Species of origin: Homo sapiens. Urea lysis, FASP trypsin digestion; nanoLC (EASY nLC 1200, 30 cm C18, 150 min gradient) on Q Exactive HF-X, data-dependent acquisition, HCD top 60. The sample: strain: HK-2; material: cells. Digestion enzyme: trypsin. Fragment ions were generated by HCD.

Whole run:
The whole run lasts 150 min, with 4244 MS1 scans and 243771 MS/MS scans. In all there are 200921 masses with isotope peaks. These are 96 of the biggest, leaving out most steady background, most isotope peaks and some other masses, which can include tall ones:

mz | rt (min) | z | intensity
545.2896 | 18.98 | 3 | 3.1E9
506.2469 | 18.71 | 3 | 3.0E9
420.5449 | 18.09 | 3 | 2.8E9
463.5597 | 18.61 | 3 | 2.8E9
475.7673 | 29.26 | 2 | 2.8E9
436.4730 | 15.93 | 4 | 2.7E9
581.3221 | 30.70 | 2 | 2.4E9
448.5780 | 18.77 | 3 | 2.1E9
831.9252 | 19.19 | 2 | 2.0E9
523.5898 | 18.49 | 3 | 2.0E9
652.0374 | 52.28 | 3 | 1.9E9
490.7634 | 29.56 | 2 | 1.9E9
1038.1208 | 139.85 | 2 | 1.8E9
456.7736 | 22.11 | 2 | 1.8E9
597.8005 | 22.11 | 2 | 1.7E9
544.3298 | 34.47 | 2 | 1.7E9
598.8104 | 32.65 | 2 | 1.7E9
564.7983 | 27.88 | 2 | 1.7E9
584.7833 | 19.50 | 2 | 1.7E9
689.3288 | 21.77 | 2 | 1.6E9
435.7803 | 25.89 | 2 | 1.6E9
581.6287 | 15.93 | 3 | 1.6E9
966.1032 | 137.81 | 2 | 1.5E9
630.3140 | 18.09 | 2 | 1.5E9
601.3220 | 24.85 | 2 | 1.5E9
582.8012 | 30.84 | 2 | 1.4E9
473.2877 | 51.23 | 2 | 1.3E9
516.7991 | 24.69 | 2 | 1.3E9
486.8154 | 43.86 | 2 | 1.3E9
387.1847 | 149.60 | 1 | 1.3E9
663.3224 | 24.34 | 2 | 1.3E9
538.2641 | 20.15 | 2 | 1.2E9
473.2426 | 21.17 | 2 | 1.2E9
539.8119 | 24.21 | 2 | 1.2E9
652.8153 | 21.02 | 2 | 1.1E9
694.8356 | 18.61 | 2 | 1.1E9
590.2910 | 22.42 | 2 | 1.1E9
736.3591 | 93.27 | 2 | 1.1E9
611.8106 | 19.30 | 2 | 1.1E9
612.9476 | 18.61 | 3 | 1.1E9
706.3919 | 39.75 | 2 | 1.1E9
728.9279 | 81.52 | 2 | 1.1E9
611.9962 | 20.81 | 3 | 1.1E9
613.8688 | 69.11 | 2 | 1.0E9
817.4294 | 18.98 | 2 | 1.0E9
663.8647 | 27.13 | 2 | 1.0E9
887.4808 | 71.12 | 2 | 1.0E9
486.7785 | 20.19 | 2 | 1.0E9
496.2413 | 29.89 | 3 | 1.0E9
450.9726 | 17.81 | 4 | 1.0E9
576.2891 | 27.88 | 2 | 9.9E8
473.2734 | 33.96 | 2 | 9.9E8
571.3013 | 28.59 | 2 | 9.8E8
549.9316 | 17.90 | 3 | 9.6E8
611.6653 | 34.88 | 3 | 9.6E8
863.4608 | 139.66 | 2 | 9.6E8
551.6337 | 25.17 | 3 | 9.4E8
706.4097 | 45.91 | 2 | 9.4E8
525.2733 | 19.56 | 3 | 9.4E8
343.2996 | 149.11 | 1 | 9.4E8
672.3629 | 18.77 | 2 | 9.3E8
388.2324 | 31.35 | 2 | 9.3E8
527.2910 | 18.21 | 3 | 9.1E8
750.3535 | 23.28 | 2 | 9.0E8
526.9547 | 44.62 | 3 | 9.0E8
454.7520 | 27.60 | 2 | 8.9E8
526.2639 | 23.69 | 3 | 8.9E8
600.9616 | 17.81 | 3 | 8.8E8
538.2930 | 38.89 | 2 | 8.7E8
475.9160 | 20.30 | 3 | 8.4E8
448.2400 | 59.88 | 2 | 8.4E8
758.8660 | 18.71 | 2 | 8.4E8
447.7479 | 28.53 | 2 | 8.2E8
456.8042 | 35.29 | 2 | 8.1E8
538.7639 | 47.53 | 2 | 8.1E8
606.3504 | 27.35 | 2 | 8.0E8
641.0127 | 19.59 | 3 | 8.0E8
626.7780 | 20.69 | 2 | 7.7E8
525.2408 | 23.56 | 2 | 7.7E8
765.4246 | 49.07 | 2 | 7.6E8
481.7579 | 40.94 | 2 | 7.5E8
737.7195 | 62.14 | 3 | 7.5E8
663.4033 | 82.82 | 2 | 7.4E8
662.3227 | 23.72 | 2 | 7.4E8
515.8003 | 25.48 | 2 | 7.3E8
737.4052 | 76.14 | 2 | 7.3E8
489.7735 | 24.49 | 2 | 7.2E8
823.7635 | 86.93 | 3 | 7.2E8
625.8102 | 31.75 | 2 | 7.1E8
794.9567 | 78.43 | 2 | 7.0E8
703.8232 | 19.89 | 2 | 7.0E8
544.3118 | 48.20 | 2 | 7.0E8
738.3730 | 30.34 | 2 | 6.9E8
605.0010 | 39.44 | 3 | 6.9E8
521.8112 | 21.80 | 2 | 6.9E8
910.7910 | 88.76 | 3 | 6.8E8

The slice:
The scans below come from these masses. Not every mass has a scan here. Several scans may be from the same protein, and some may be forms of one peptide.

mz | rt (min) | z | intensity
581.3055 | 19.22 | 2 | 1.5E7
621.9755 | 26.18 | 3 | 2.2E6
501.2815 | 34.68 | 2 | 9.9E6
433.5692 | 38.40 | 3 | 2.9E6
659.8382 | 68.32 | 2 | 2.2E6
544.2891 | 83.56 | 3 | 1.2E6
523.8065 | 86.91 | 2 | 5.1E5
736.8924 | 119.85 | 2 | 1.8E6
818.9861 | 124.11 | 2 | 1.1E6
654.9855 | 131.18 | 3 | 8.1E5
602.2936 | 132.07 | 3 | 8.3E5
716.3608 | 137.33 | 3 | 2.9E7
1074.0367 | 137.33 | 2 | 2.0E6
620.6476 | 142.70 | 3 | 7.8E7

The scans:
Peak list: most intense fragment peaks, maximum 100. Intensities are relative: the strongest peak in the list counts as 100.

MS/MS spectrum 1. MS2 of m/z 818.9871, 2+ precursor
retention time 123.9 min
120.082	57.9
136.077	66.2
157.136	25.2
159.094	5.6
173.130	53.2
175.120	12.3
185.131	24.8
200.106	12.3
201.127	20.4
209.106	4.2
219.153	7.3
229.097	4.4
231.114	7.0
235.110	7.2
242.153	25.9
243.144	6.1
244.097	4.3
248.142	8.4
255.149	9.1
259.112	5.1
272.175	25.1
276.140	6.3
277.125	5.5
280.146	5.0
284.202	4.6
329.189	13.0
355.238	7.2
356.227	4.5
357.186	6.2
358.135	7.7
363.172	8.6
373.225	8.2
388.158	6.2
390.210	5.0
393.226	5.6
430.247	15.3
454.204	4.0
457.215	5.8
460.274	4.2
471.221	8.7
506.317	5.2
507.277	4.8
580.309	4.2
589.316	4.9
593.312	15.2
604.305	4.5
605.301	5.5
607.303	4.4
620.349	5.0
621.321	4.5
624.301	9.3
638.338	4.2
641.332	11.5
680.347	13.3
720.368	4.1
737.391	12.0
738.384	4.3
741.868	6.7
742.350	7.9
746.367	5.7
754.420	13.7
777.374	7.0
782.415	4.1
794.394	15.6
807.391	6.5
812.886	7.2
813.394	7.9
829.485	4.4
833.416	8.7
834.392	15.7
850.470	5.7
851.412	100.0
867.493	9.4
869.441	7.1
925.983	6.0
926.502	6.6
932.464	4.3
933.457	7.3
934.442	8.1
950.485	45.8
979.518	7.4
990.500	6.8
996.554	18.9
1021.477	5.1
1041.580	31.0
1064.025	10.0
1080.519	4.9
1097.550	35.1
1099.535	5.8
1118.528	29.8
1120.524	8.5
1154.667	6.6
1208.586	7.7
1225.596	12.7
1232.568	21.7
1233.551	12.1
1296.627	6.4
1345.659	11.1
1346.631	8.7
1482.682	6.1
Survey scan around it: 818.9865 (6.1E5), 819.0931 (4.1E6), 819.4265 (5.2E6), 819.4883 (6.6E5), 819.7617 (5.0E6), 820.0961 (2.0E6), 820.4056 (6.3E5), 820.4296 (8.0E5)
Proposed peptide: LQIQLPDSVNQLLR
Confidence: toss-up, 60%
Other possibilities: none found
Fragment annotation: {"175.120": "y1", "1041.580": "y9", "1154.667": "y10", "242.153": "b2", "355.238": "b3"}
Further peaks fit a co-eluting peptide: SLQFELIAAHLNPSDTEEWVR (3+, m/z 819.09): b2 201.127, y3 460.274, y4 589.316, b5 605.301, y7 934.442, y9 1118.528, y10 1232.568, y11 1345.659

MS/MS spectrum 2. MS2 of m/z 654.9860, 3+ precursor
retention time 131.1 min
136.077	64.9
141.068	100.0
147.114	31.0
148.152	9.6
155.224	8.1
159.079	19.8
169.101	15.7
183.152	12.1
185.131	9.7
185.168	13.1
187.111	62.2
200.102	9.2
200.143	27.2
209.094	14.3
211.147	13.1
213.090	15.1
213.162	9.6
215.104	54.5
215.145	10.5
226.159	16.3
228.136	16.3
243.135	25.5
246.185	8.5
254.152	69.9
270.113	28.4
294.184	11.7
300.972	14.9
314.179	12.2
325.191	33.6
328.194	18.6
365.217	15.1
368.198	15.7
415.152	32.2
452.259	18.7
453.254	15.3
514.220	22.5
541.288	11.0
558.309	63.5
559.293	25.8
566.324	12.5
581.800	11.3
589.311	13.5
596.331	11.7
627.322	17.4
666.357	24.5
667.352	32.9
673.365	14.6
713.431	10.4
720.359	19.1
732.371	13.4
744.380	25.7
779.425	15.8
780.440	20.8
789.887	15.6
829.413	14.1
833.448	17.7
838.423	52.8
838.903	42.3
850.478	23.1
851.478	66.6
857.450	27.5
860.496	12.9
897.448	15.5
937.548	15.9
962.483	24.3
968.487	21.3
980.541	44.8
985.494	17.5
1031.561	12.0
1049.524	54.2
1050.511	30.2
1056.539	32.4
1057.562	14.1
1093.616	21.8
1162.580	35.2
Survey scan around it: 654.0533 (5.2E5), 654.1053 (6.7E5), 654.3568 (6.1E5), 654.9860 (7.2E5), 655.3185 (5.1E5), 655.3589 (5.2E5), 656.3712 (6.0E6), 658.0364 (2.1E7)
Proposed peptide: GTEPDSDVLSEIMHSFAK
Confidence: near certain, 99%
Other possibilities: none found
Fragment annotation: {"147.114": "y1", "365.217": "y3", "452.259": "y4", "589.311": "y5", "720.359": "y6", "833.448": "y7", "962.483": "y8", "1049.524": "y9", "1162.580": "y10", "581.800": "y10++", "732.371": "y13++", "789.887": "y14++", "838.423": "y15++", "159.079": "b2", "200.143": "y2-H2O", "829.413": "y15-H2O++", "141.068": "b2-H2O", "270.113": "b3-H2O", "415.152": "internal PDSD", "514.220": "internal PDSDV"}

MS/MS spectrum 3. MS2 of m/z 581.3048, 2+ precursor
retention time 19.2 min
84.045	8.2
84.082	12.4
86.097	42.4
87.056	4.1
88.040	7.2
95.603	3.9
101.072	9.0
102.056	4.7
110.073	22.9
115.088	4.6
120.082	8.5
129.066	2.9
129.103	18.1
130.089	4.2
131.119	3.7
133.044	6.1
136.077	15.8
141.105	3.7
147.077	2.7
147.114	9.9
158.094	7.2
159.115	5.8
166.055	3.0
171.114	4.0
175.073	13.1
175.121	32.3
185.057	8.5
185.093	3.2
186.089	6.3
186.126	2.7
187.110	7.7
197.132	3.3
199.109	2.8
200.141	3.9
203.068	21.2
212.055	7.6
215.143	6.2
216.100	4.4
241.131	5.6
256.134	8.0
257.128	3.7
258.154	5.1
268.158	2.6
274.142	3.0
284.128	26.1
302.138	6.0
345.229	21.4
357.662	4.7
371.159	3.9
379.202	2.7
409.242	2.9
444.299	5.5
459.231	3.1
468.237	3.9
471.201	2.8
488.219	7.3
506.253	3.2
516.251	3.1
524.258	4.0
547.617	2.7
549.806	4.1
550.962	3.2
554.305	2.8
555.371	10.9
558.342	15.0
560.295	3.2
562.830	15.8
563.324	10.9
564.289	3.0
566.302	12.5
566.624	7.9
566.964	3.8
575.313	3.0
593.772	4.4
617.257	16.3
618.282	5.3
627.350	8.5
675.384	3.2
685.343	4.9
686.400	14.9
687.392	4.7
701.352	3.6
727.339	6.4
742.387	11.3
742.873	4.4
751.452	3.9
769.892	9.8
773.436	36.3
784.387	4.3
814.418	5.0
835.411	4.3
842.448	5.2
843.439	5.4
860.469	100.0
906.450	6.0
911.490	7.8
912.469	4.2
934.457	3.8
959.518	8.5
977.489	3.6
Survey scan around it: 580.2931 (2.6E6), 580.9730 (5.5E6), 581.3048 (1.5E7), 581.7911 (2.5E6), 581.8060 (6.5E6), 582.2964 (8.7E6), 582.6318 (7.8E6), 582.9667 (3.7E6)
Proposed peptide: DSVSSQNVGLR
Confidence: near certain, 99%
Other possibilities: none found
Fragment annotation: {"175.121": "y1", "345.229": "y3", "444.299": "y4", "558.342": "y5", "686.400": "y6", "773.436": "y7", "860.469": "y8", "203.068": "b2", "302.138": "b3", "158.094": "y1-NH3", "843.439": "y8-NH3", "185.057": "b2-H2O", "284.128": "b3-H2O", "371.159": "b4-H2O", "88.040": "a1", "175.073": "a2", "274.142": "a3", "159.115": "internal SV-CO", "171.114": "internal GL", "187.110": "internal SV", "216.100": "internal SQ", "84.045": "imm Q-NH3", "86.097": "imm L/I", "87.056": "imm N", "101.072": "imm Q"}

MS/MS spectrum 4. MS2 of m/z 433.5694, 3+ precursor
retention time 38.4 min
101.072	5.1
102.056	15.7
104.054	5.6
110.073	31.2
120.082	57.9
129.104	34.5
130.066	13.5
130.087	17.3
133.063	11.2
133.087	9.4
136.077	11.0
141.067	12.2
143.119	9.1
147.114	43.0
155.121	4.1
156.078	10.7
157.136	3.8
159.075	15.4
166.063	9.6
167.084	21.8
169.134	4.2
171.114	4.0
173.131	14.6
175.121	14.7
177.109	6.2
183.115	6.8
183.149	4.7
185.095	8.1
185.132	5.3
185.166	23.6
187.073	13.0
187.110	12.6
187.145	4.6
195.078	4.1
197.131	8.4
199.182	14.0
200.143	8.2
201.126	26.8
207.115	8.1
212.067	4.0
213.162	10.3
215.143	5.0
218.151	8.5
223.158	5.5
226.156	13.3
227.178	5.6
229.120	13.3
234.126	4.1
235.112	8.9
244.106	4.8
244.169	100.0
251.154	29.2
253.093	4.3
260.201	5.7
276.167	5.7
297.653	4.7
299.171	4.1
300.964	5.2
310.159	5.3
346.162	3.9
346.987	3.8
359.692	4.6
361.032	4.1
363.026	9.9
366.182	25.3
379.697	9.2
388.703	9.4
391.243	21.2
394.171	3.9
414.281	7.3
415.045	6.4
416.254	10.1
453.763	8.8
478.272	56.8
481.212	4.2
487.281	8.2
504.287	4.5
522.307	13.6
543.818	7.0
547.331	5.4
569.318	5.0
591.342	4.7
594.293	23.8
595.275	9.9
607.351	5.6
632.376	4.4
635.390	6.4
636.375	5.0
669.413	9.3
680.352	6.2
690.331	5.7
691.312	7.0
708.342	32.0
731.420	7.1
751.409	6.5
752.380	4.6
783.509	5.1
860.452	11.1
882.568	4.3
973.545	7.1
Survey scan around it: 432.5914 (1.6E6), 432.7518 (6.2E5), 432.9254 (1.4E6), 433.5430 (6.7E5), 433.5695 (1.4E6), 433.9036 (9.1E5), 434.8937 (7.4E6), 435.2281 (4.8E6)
Proposed peptide: IHDLDNISFPK
Confidence: near certain, 99%
Other possibilities: none found
Fragment annotation: {"147.114": "y1", "244.169": "y2", "391.243": "y3", "478.272": "y4", "251.154": "b2", "366.182": "b3", "594.293": "b5", "297.653": "b5++", "708.342": "b6", "129.104": "y1-H2O", "130.087": "y1-NH3", "690.331": "b6-H2O", "691.312": "b6-NH3", "346.162": "b6-NH3++", "223.158": "a2", "481.212": "internal HDLD", "110.073": "imm H", "120.082": "imm F"}

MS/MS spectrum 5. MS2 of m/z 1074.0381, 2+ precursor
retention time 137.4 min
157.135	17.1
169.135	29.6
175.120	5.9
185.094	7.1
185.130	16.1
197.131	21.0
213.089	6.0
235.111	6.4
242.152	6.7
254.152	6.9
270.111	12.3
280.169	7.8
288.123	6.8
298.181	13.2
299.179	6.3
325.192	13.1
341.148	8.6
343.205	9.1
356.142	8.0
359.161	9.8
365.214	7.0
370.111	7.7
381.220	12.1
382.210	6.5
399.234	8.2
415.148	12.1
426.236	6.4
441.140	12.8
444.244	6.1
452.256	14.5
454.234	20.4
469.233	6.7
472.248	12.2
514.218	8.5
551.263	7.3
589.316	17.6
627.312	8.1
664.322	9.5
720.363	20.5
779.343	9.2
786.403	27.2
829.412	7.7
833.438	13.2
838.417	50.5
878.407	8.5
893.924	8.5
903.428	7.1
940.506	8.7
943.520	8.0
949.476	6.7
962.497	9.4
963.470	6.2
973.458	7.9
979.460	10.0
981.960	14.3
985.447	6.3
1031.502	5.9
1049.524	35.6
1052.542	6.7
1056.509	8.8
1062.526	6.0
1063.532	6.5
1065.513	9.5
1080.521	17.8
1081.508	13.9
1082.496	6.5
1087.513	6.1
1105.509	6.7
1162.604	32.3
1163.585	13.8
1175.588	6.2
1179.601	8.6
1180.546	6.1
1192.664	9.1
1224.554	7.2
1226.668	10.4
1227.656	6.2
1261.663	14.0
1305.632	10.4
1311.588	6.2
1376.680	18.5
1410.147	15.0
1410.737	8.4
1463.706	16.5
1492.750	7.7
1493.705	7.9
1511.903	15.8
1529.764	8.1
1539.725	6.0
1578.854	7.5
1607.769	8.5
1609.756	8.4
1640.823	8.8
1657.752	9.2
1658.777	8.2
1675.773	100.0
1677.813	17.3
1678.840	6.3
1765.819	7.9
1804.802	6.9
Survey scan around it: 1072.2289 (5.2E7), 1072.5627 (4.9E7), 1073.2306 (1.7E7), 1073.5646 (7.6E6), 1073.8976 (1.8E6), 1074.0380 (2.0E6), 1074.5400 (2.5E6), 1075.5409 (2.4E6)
Against scan 2, this peptide measures about 184.13 Da heavier. Recurring here: that scan's y4, y5, y6, y7, y8, y9, y10 and y15++. Moved by the same mass: that scan's b2 to 343.205 (b4 here).
Proposed peptide: AIGTEPDSDVLSEIMHSFAK
Confidence: near certain, 99%
Other possibilities: none found
Fragment annotation: {"365.214": "y3", "452.256": "y4", "589.316": "y5", "720.363": "y6", "833.438": "y7", "962.497": "y8", "1049.524": "y9", "1162.604": "y10", "1261.663": "y11", "1376.680": "y12", "1463.706": "y13", "1675.773": "y15", "838.417": "y15++", "981.960": "y18++", "185.130": "b2", "242.152": "b3", "343.205": "b4", "472.248": "b5", "985.447": "b10", "1031.502": "y9-H2O", "1658.777": "y15-NH3", "829.412": "y15-H2O++", "893.924": "y16-H2O++", "973.458": "y18-NH3++", "325.192": "b4-H2O", "454.234": "b5-H2O", "1080.521": "b11-H2O", "1677.813": "b16-H2O", "157.135": "a2", "1065.513": "p-NH3++", "185.094": "internal PD-CO", "213.089": "internal PD", "235.111": "internal SF", "270.111": "internal GTE-H2O", "288.123": "internal GTE", "356.142": "internal MHS", "415.148": "internal PDSD", "514.218": "internal PDSDV"}

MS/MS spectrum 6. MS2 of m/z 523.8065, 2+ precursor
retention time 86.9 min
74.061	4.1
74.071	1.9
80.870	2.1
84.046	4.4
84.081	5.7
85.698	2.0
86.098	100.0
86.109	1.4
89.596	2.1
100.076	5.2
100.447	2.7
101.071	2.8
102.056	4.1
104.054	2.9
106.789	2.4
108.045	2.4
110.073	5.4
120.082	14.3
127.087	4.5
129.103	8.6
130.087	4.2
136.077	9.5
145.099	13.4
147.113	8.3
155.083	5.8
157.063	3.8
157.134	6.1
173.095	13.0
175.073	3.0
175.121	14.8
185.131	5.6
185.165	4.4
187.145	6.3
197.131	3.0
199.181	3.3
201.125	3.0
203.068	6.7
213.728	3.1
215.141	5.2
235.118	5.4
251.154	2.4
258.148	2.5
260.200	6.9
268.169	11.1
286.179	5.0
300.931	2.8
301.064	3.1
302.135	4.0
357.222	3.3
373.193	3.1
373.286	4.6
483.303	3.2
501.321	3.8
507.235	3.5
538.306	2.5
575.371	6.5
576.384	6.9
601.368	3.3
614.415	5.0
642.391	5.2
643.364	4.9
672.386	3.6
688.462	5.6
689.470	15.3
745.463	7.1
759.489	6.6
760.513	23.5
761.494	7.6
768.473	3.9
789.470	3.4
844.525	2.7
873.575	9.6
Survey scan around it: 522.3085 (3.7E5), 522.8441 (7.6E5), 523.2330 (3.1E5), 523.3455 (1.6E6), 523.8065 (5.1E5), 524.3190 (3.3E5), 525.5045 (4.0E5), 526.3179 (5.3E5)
Proposed peptide: SDVMQLLLK
Confidence: likely, 75%
Other possibilities: none found
Fragment annotation: {"147.113": "y1", "260.200": "y2", "373.286": "y3", "614.415": "y5", "745.463": "y6", "844.525": "y7", "203.068": "b2", "302.135": "b3", "129.103": "y1-H2O", "130.087": "y1-NH3", "175.073": "a2", "373.193": "internal MQL", "84.046": "imm Q-NH3", "84.081": "imm K-NH3", "86.098": "imm L/I", "101.071": "imm Q", "104.054": "imm M"}

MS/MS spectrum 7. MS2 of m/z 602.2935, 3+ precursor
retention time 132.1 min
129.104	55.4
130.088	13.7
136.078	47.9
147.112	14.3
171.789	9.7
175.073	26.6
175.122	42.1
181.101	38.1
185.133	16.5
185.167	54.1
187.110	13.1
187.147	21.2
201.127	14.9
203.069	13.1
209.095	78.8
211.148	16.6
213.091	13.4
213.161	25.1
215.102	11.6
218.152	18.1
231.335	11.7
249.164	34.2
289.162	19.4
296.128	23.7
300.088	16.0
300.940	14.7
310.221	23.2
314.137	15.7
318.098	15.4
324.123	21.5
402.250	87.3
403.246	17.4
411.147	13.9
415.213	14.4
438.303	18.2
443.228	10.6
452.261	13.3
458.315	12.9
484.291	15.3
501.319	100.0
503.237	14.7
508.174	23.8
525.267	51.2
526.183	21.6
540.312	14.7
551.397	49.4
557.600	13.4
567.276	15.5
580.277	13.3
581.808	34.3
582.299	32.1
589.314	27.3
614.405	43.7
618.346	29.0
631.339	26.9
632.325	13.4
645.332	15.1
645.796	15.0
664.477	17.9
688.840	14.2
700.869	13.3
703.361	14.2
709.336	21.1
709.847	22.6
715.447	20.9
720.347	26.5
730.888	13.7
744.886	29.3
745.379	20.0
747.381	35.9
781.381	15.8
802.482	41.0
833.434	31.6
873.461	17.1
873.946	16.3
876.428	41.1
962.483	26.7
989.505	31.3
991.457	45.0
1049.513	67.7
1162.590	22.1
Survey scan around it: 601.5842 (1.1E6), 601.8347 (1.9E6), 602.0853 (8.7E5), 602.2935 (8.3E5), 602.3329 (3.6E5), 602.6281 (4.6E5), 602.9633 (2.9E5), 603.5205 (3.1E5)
Against scan 2, the neutral mass is about 158.08 Da lighter. Shared peaks include that scan's y4, y5, y6, y7, y8, y9, y10 and y10++.
Proposed peptide: EPDSDVLSEIMHSFAK
Confidence: near certain, 99%
Other possibilities: none found
Fragment annotation: {"147.112": "y1", "218.152": "y2", "452.261": "y4", "589.314": "y5", "720.347": "y6", "833.434": "y7", "962.483": "y8", "1049.513": "y9", "525.267": "y9++", "1162.590": "y10", "581.808": "y10++", "631.339": "y11++", "688.840": "y12++", "129.104": "y1-H2O", "130.088": "y1-NH3", "201.127": "y2-NH3", "781.381": "y14-NH3++", "209.095": "b2-H2O", "324.123": "b3-H2O", "411.147": "b4-H2O", "526.183": "b5-H2O", "314.137": "a3"}

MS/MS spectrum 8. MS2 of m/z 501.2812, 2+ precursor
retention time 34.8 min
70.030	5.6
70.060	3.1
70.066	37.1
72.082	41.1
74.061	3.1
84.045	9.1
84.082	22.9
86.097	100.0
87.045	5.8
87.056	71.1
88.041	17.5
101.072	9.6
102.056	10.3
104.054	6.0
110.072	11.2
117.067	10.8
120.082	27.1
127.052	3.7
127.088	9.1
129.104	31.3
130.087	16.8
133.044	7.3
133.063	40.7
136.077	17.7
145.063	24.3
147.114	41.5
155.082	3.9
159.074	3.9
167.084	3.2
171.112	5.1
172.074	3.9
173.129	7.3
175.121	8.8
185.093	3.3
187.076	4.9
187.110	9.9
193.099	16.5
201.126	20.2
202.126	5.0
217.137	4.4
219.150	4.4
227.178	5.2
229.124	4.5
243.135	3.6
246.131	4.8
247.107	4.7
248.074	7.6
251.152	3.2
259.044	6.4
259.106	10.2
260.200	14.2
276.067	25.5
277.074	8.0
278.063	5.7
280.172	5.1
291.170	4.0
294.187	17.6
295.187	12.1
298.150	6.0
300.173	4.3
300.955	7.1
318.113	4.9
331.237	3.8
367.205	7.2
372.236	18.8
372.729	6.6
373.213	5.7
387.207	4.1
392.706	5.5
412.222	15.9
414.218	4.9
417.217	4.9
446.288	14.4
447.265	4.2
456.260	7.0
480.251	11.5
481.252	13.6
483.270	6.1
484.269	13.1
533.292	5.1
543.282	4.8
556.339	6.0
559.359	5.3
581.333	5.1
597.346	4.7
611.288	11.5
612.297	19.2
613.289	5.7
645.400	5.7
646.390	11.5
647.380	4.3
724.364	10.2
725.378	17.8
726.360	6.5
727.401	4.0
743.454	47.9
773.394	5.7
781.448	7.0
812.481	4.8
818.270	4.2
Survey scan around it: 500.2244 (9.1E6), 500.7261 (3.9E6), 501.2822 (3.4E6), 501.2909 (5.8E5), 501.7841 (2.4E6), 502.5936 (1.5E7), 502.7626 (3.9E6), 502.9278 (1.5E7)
Proposed peptide: SGNPSIWLK
Confidence: near certain, 99%
Other possibilities: none found
Fragment annotation: {"147.114": "y1", "260.200": "y2", "446.288": "y3", "559.359": "y4", "646.390": "y5", "743.454": "y6", "372.236": "y6++", "145.063": "b2", "259.106": "b3", "129.104": "y1-H2O", "130.087": "y1-NH3", "127.052": "b2-H2O", "117.067": "a2", "387.207": "internal SIW", "412.222": "internal NPSI", "597.346": "internal PSIWL", "70.066": "imm P", "84.082": "imm K-NH3", "86.097": "imm L/I", "87.056": "imm N"}

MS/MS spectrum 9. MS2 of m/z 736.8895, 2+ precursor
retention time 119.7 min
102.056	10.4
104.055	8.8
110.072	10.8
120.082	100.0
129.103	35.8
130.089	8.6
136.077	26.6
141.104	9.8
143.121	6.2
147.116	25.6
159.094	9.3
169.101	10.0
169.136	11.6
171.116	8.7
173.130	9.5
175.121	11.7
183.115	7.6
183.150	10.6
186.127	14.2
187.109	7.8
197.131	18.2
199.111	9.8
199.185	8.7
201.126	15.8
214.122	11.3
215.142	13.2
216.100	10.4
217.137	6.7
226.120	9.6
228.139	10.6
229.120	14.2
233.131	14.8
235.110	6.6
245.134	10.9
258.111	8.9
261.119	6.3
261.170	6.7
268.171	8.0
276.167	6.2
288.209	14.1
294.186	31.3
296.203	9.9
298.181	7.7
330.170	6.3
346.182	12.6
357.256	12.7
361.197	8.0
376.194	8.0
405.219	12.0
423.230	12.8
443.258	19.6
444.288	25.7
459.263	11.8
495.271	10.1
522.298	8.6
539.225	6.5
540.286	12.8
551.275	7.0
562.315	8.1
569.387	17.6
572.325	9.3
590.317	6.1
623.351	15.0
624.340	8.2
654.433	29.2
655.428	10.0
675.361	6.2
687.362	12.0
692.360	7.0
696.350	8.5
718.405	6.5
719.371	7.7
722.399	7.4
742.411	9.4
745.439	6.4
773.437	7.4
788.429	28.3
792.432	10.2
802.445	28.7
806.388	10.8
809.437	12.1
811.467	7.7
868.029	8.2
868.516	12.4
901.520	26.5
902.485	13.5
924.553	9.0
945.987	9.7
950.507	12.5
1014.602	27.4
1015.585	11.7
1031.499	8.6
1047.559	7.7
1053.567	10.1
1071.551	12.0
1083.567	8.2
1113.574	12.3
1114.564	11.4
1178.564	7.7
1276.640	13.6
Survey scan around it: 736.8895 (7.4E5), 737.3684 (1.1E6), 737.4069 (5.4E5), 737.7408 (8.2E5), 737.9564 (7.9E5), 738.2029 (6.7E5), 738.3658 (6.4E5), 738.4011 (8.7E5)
Proposed peptide: VPYYDLFMPSLK
Confidence: likely, 80%
Other possibilities: VPYYDIFMPSLK, long shot, 10%
I/L variants: identical fragment masses.
Fragment annotation under the best match: {"147.116": "y1", "444.288": "y4", "722.399": "y6", "950.507": "y8", "1113.574": "y9", "1276.640": "y10", "197.131": "b2", "129.103": "y1-H2O", "130.089": "y1-NH3", "169.136": "a2", "104.055": "imm M", "120.082": "imm F", "136.077": "imm Y"}

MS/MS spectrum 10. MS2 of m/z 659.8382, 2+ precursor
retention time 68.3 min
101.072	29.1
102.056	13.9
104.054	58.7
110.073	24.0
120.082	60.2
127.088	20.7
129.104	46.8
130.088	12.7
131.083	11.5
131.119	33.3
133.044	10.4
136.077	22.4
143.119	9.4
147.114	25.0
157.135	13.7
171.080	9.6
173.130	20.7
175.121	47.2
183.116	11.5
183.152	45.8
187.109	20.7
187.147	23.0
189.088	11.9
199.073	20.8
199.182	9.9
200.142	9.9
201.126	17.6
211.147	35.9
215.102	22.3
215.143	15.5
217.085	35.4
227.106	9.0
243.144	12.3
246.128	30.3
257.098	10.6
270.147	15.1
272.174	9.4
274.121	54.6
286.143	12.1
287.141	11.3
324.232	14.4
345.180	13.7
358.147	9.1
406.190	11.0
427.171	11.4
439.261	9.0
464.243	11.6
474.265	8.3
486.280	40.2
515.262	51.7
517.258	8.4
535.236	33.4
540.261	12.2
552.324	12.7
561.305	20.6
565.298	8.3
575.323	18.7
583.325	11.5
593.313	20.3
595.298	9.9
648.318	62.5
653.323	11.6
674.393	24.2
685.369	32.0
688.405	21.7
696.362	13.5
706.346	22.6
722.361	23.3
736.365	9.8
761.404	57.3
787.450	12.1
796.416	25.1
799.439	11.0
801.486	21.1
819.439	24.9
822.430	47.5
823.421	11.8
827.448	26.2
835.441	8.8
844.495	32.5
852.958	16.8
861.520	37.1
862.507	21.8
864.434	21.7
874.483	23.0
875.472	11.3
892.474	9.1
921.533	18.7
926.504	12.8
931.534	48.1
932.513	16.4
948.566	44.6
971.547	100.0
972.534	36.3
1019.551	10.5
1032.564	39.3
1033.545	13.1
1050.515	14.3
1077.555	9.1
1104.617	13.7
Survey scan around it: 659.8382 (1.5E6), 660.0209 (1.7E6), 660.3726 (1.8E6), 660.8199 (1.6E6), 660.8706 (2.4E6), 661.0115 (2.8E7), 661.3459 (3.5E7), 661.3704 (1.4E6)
Proposed peptide: ESMPLLLEC[Carbamidomethyl]AR
Confidence: near certain, 99%
Other possibilities: none found
Fragment annotation: {"175.121": "y1", "406.190": "y3", "535.236": "y4", "648.318": "y5", "761.404": "y6", "874.483": "y7", "971.547": "y8", "486.280": "y8++", "217.085": "b2", "199.073": "b2-H2O", "427.171": "b4-H2O", "540.261": "b5-H2O", "102.056": "a1", "189.088": "a2", "324.232": "internal PLL", "104.054": "imm M", "133.044": "imm C(cam)"}

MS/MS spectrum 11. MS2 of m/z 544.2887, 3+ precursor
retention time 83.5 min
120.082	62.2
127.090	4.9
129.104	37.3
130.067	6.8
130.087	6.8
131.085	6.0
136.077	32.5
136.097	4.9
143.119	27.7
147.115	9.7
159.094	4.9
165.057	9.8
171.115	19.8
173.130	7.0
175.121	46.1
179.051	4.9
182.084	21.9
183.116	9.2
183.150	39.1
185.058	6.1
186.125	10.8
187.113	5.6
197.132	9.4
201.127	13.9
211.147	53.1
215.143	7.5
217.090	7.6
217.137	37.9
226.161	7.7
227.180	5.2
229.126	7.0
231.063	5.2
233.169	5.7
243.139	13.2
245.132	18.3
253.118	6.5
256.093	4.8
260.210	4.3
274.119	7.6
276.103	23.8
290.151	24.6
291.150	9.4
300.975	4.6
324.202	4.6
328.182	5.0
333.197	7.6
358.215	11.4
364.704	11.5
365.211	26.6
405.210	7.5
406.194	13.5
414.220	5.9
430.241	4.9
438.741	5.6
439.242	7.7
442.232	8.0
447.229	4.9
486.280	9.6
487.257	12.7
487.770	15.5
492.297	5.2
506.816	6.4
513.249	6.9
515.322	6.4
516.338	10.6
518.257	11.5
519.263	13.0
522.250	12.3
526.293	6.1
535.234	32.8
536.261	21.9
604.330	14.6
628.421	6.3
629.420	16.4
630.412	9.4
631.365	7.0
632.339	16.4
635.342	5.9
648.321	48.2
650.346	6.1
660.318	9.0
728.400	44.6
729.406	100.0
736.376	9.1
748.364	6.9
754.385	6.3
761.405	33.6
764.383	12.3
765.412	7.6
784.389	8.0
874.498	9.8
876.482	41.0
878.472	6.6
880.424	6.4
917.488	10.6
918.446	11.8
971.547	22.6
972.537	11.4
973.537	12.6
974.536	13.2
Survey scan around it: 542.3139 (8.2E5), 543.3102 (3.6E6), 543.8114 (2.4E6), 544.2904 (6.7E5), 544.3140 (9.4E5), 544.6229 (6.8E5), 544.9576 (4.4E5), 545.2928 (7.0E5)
Against scan 10, the neutral mass is about 312.18 Da heavier. The peaks in common include scan 10's y1, y3, y4, y5, y6, y7, y8 and y8++.
Proposed peptide: VAAAESMPLLLEC[Carbamidomethyl]AR
Confidence: near certain, 99%
Other possibilities: none found
Fragment annotation: {"175.121": "y1", "406.194": "y3", "535.234": "y4", "648.321": "y5", "761.405": "y6", "874.498": "y7", "971.547": "y8", "486.280": "y8++", "171.115": "b2", "442.232": "b5", "660.318": "b7", "143.119": "a2"}

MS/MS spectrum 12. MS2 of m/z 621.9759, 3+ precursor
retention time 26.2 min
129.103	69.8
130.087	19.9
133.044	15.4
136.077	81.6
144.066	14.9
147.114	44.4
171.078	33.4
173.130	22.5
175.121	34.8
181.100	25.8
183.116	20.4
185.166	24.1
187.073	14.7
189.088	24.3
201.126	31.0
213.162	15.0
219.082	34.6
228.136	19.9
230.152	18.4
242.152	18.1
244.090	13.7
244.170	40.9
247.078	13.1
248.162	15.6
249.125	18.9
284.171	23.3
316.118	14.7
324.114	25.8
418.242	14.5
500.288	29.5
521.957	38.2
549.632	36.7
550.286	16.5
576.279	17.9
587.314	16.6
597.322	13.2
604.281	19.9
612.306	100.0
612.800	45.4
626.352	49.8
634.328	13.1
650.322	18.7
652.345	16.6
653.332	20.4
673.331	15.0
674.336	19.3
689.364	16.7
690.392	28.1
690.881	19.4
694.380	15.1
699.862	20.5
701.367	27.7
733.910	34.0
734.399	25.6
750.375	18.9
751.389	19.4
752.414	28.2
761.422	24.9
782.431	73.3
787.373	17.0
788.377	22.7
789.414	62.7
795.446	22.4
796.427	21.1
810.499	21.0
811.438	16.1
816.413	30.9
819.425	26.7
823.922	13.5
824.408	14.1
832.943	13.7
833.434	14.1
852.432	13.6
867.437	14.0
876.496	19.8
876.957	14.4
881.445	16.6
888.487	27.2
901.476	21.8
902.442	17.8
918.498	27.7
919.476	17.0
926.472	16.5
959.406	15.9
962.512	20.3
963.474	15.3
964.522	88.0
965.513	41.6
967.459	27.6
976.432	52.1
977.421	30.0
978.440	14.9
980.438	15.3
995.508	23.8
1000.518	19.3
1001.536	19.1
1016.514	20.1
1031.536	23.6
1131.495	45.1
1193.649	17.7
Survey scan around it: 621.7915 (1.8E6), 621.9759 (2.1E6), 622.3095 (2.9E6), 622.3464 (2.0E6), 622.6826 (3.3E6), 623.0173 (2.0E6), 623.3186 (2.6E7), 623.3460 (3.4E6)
Proposed peptide: RPMLQYVC[Carbamidomethyl]DNSPEVR
Confidence: near certain, 99%
Other possibilities: none found
Fragment annotation: {"175.121": "y1", "500.288": "y4", "587.314": "y5", "701.367": "y6", "976.432": "y8", "626.352": "b5", "789.414": "b6", "888.487": "b7", "959.406": "y8-NH3", "761.422": "a6", "133.044": "imm C(cam)", "136.077": "imm Y"}

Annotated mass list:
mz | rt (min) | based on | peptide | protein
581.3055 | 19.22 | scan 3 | DSVSSQNVGLR | IPO5
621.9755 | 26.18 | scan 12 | RPMLQYVC[Carbamidomethyl]DNSPEVR | IPO5
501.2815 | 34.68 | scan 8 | SGNPSIWLK | TMEM214
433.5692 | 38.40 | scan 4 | IHDLDNISFPK | PSMB2
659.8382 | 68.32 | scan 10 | ESMPLLLEC[Carbamidomethyl]AR | IPO5
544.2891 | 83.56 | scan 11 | VAAAESMPLLLEC[Carbamidomethyl]AR | IPO5
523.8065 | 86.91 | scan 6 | SDVMQLLLK (uncertain) | IPO5, if the peptide is right
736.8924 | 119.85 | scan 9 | VPYYDLFMPSLK (I or L uncertain) | IPO5 (or a close relative)
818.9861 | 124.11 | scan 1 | LQIQLPDSVNQLLR (uncertain) | TMEM214, if the peptide is right
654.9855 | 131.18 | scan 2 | GTEPDSDVLSEIMHSFAK | IPO5
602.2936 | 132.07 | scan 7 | EPDSDVLSEIMHSFAK | IPO5
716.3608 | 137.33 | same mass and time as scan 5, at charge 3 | AIGTEPDSDVLSEIMHSFAK | IPO5
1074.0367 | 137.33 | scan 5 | AIGTEPDSDVLSEIMHSFAK | IPO5
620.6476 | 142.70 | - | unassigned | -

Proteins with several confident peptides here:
- Scans 2, 3, 5, 7, 9, 10, 11 and 12: 8 peptides of Importin-5 (IPO5, O00410). These scans cover residues 138-148, 528-539, 721-735, 756-775 and 908-922 of its 1097 residues. 1 of the peptides could also come from a close relative. Scan 6 may belong here too.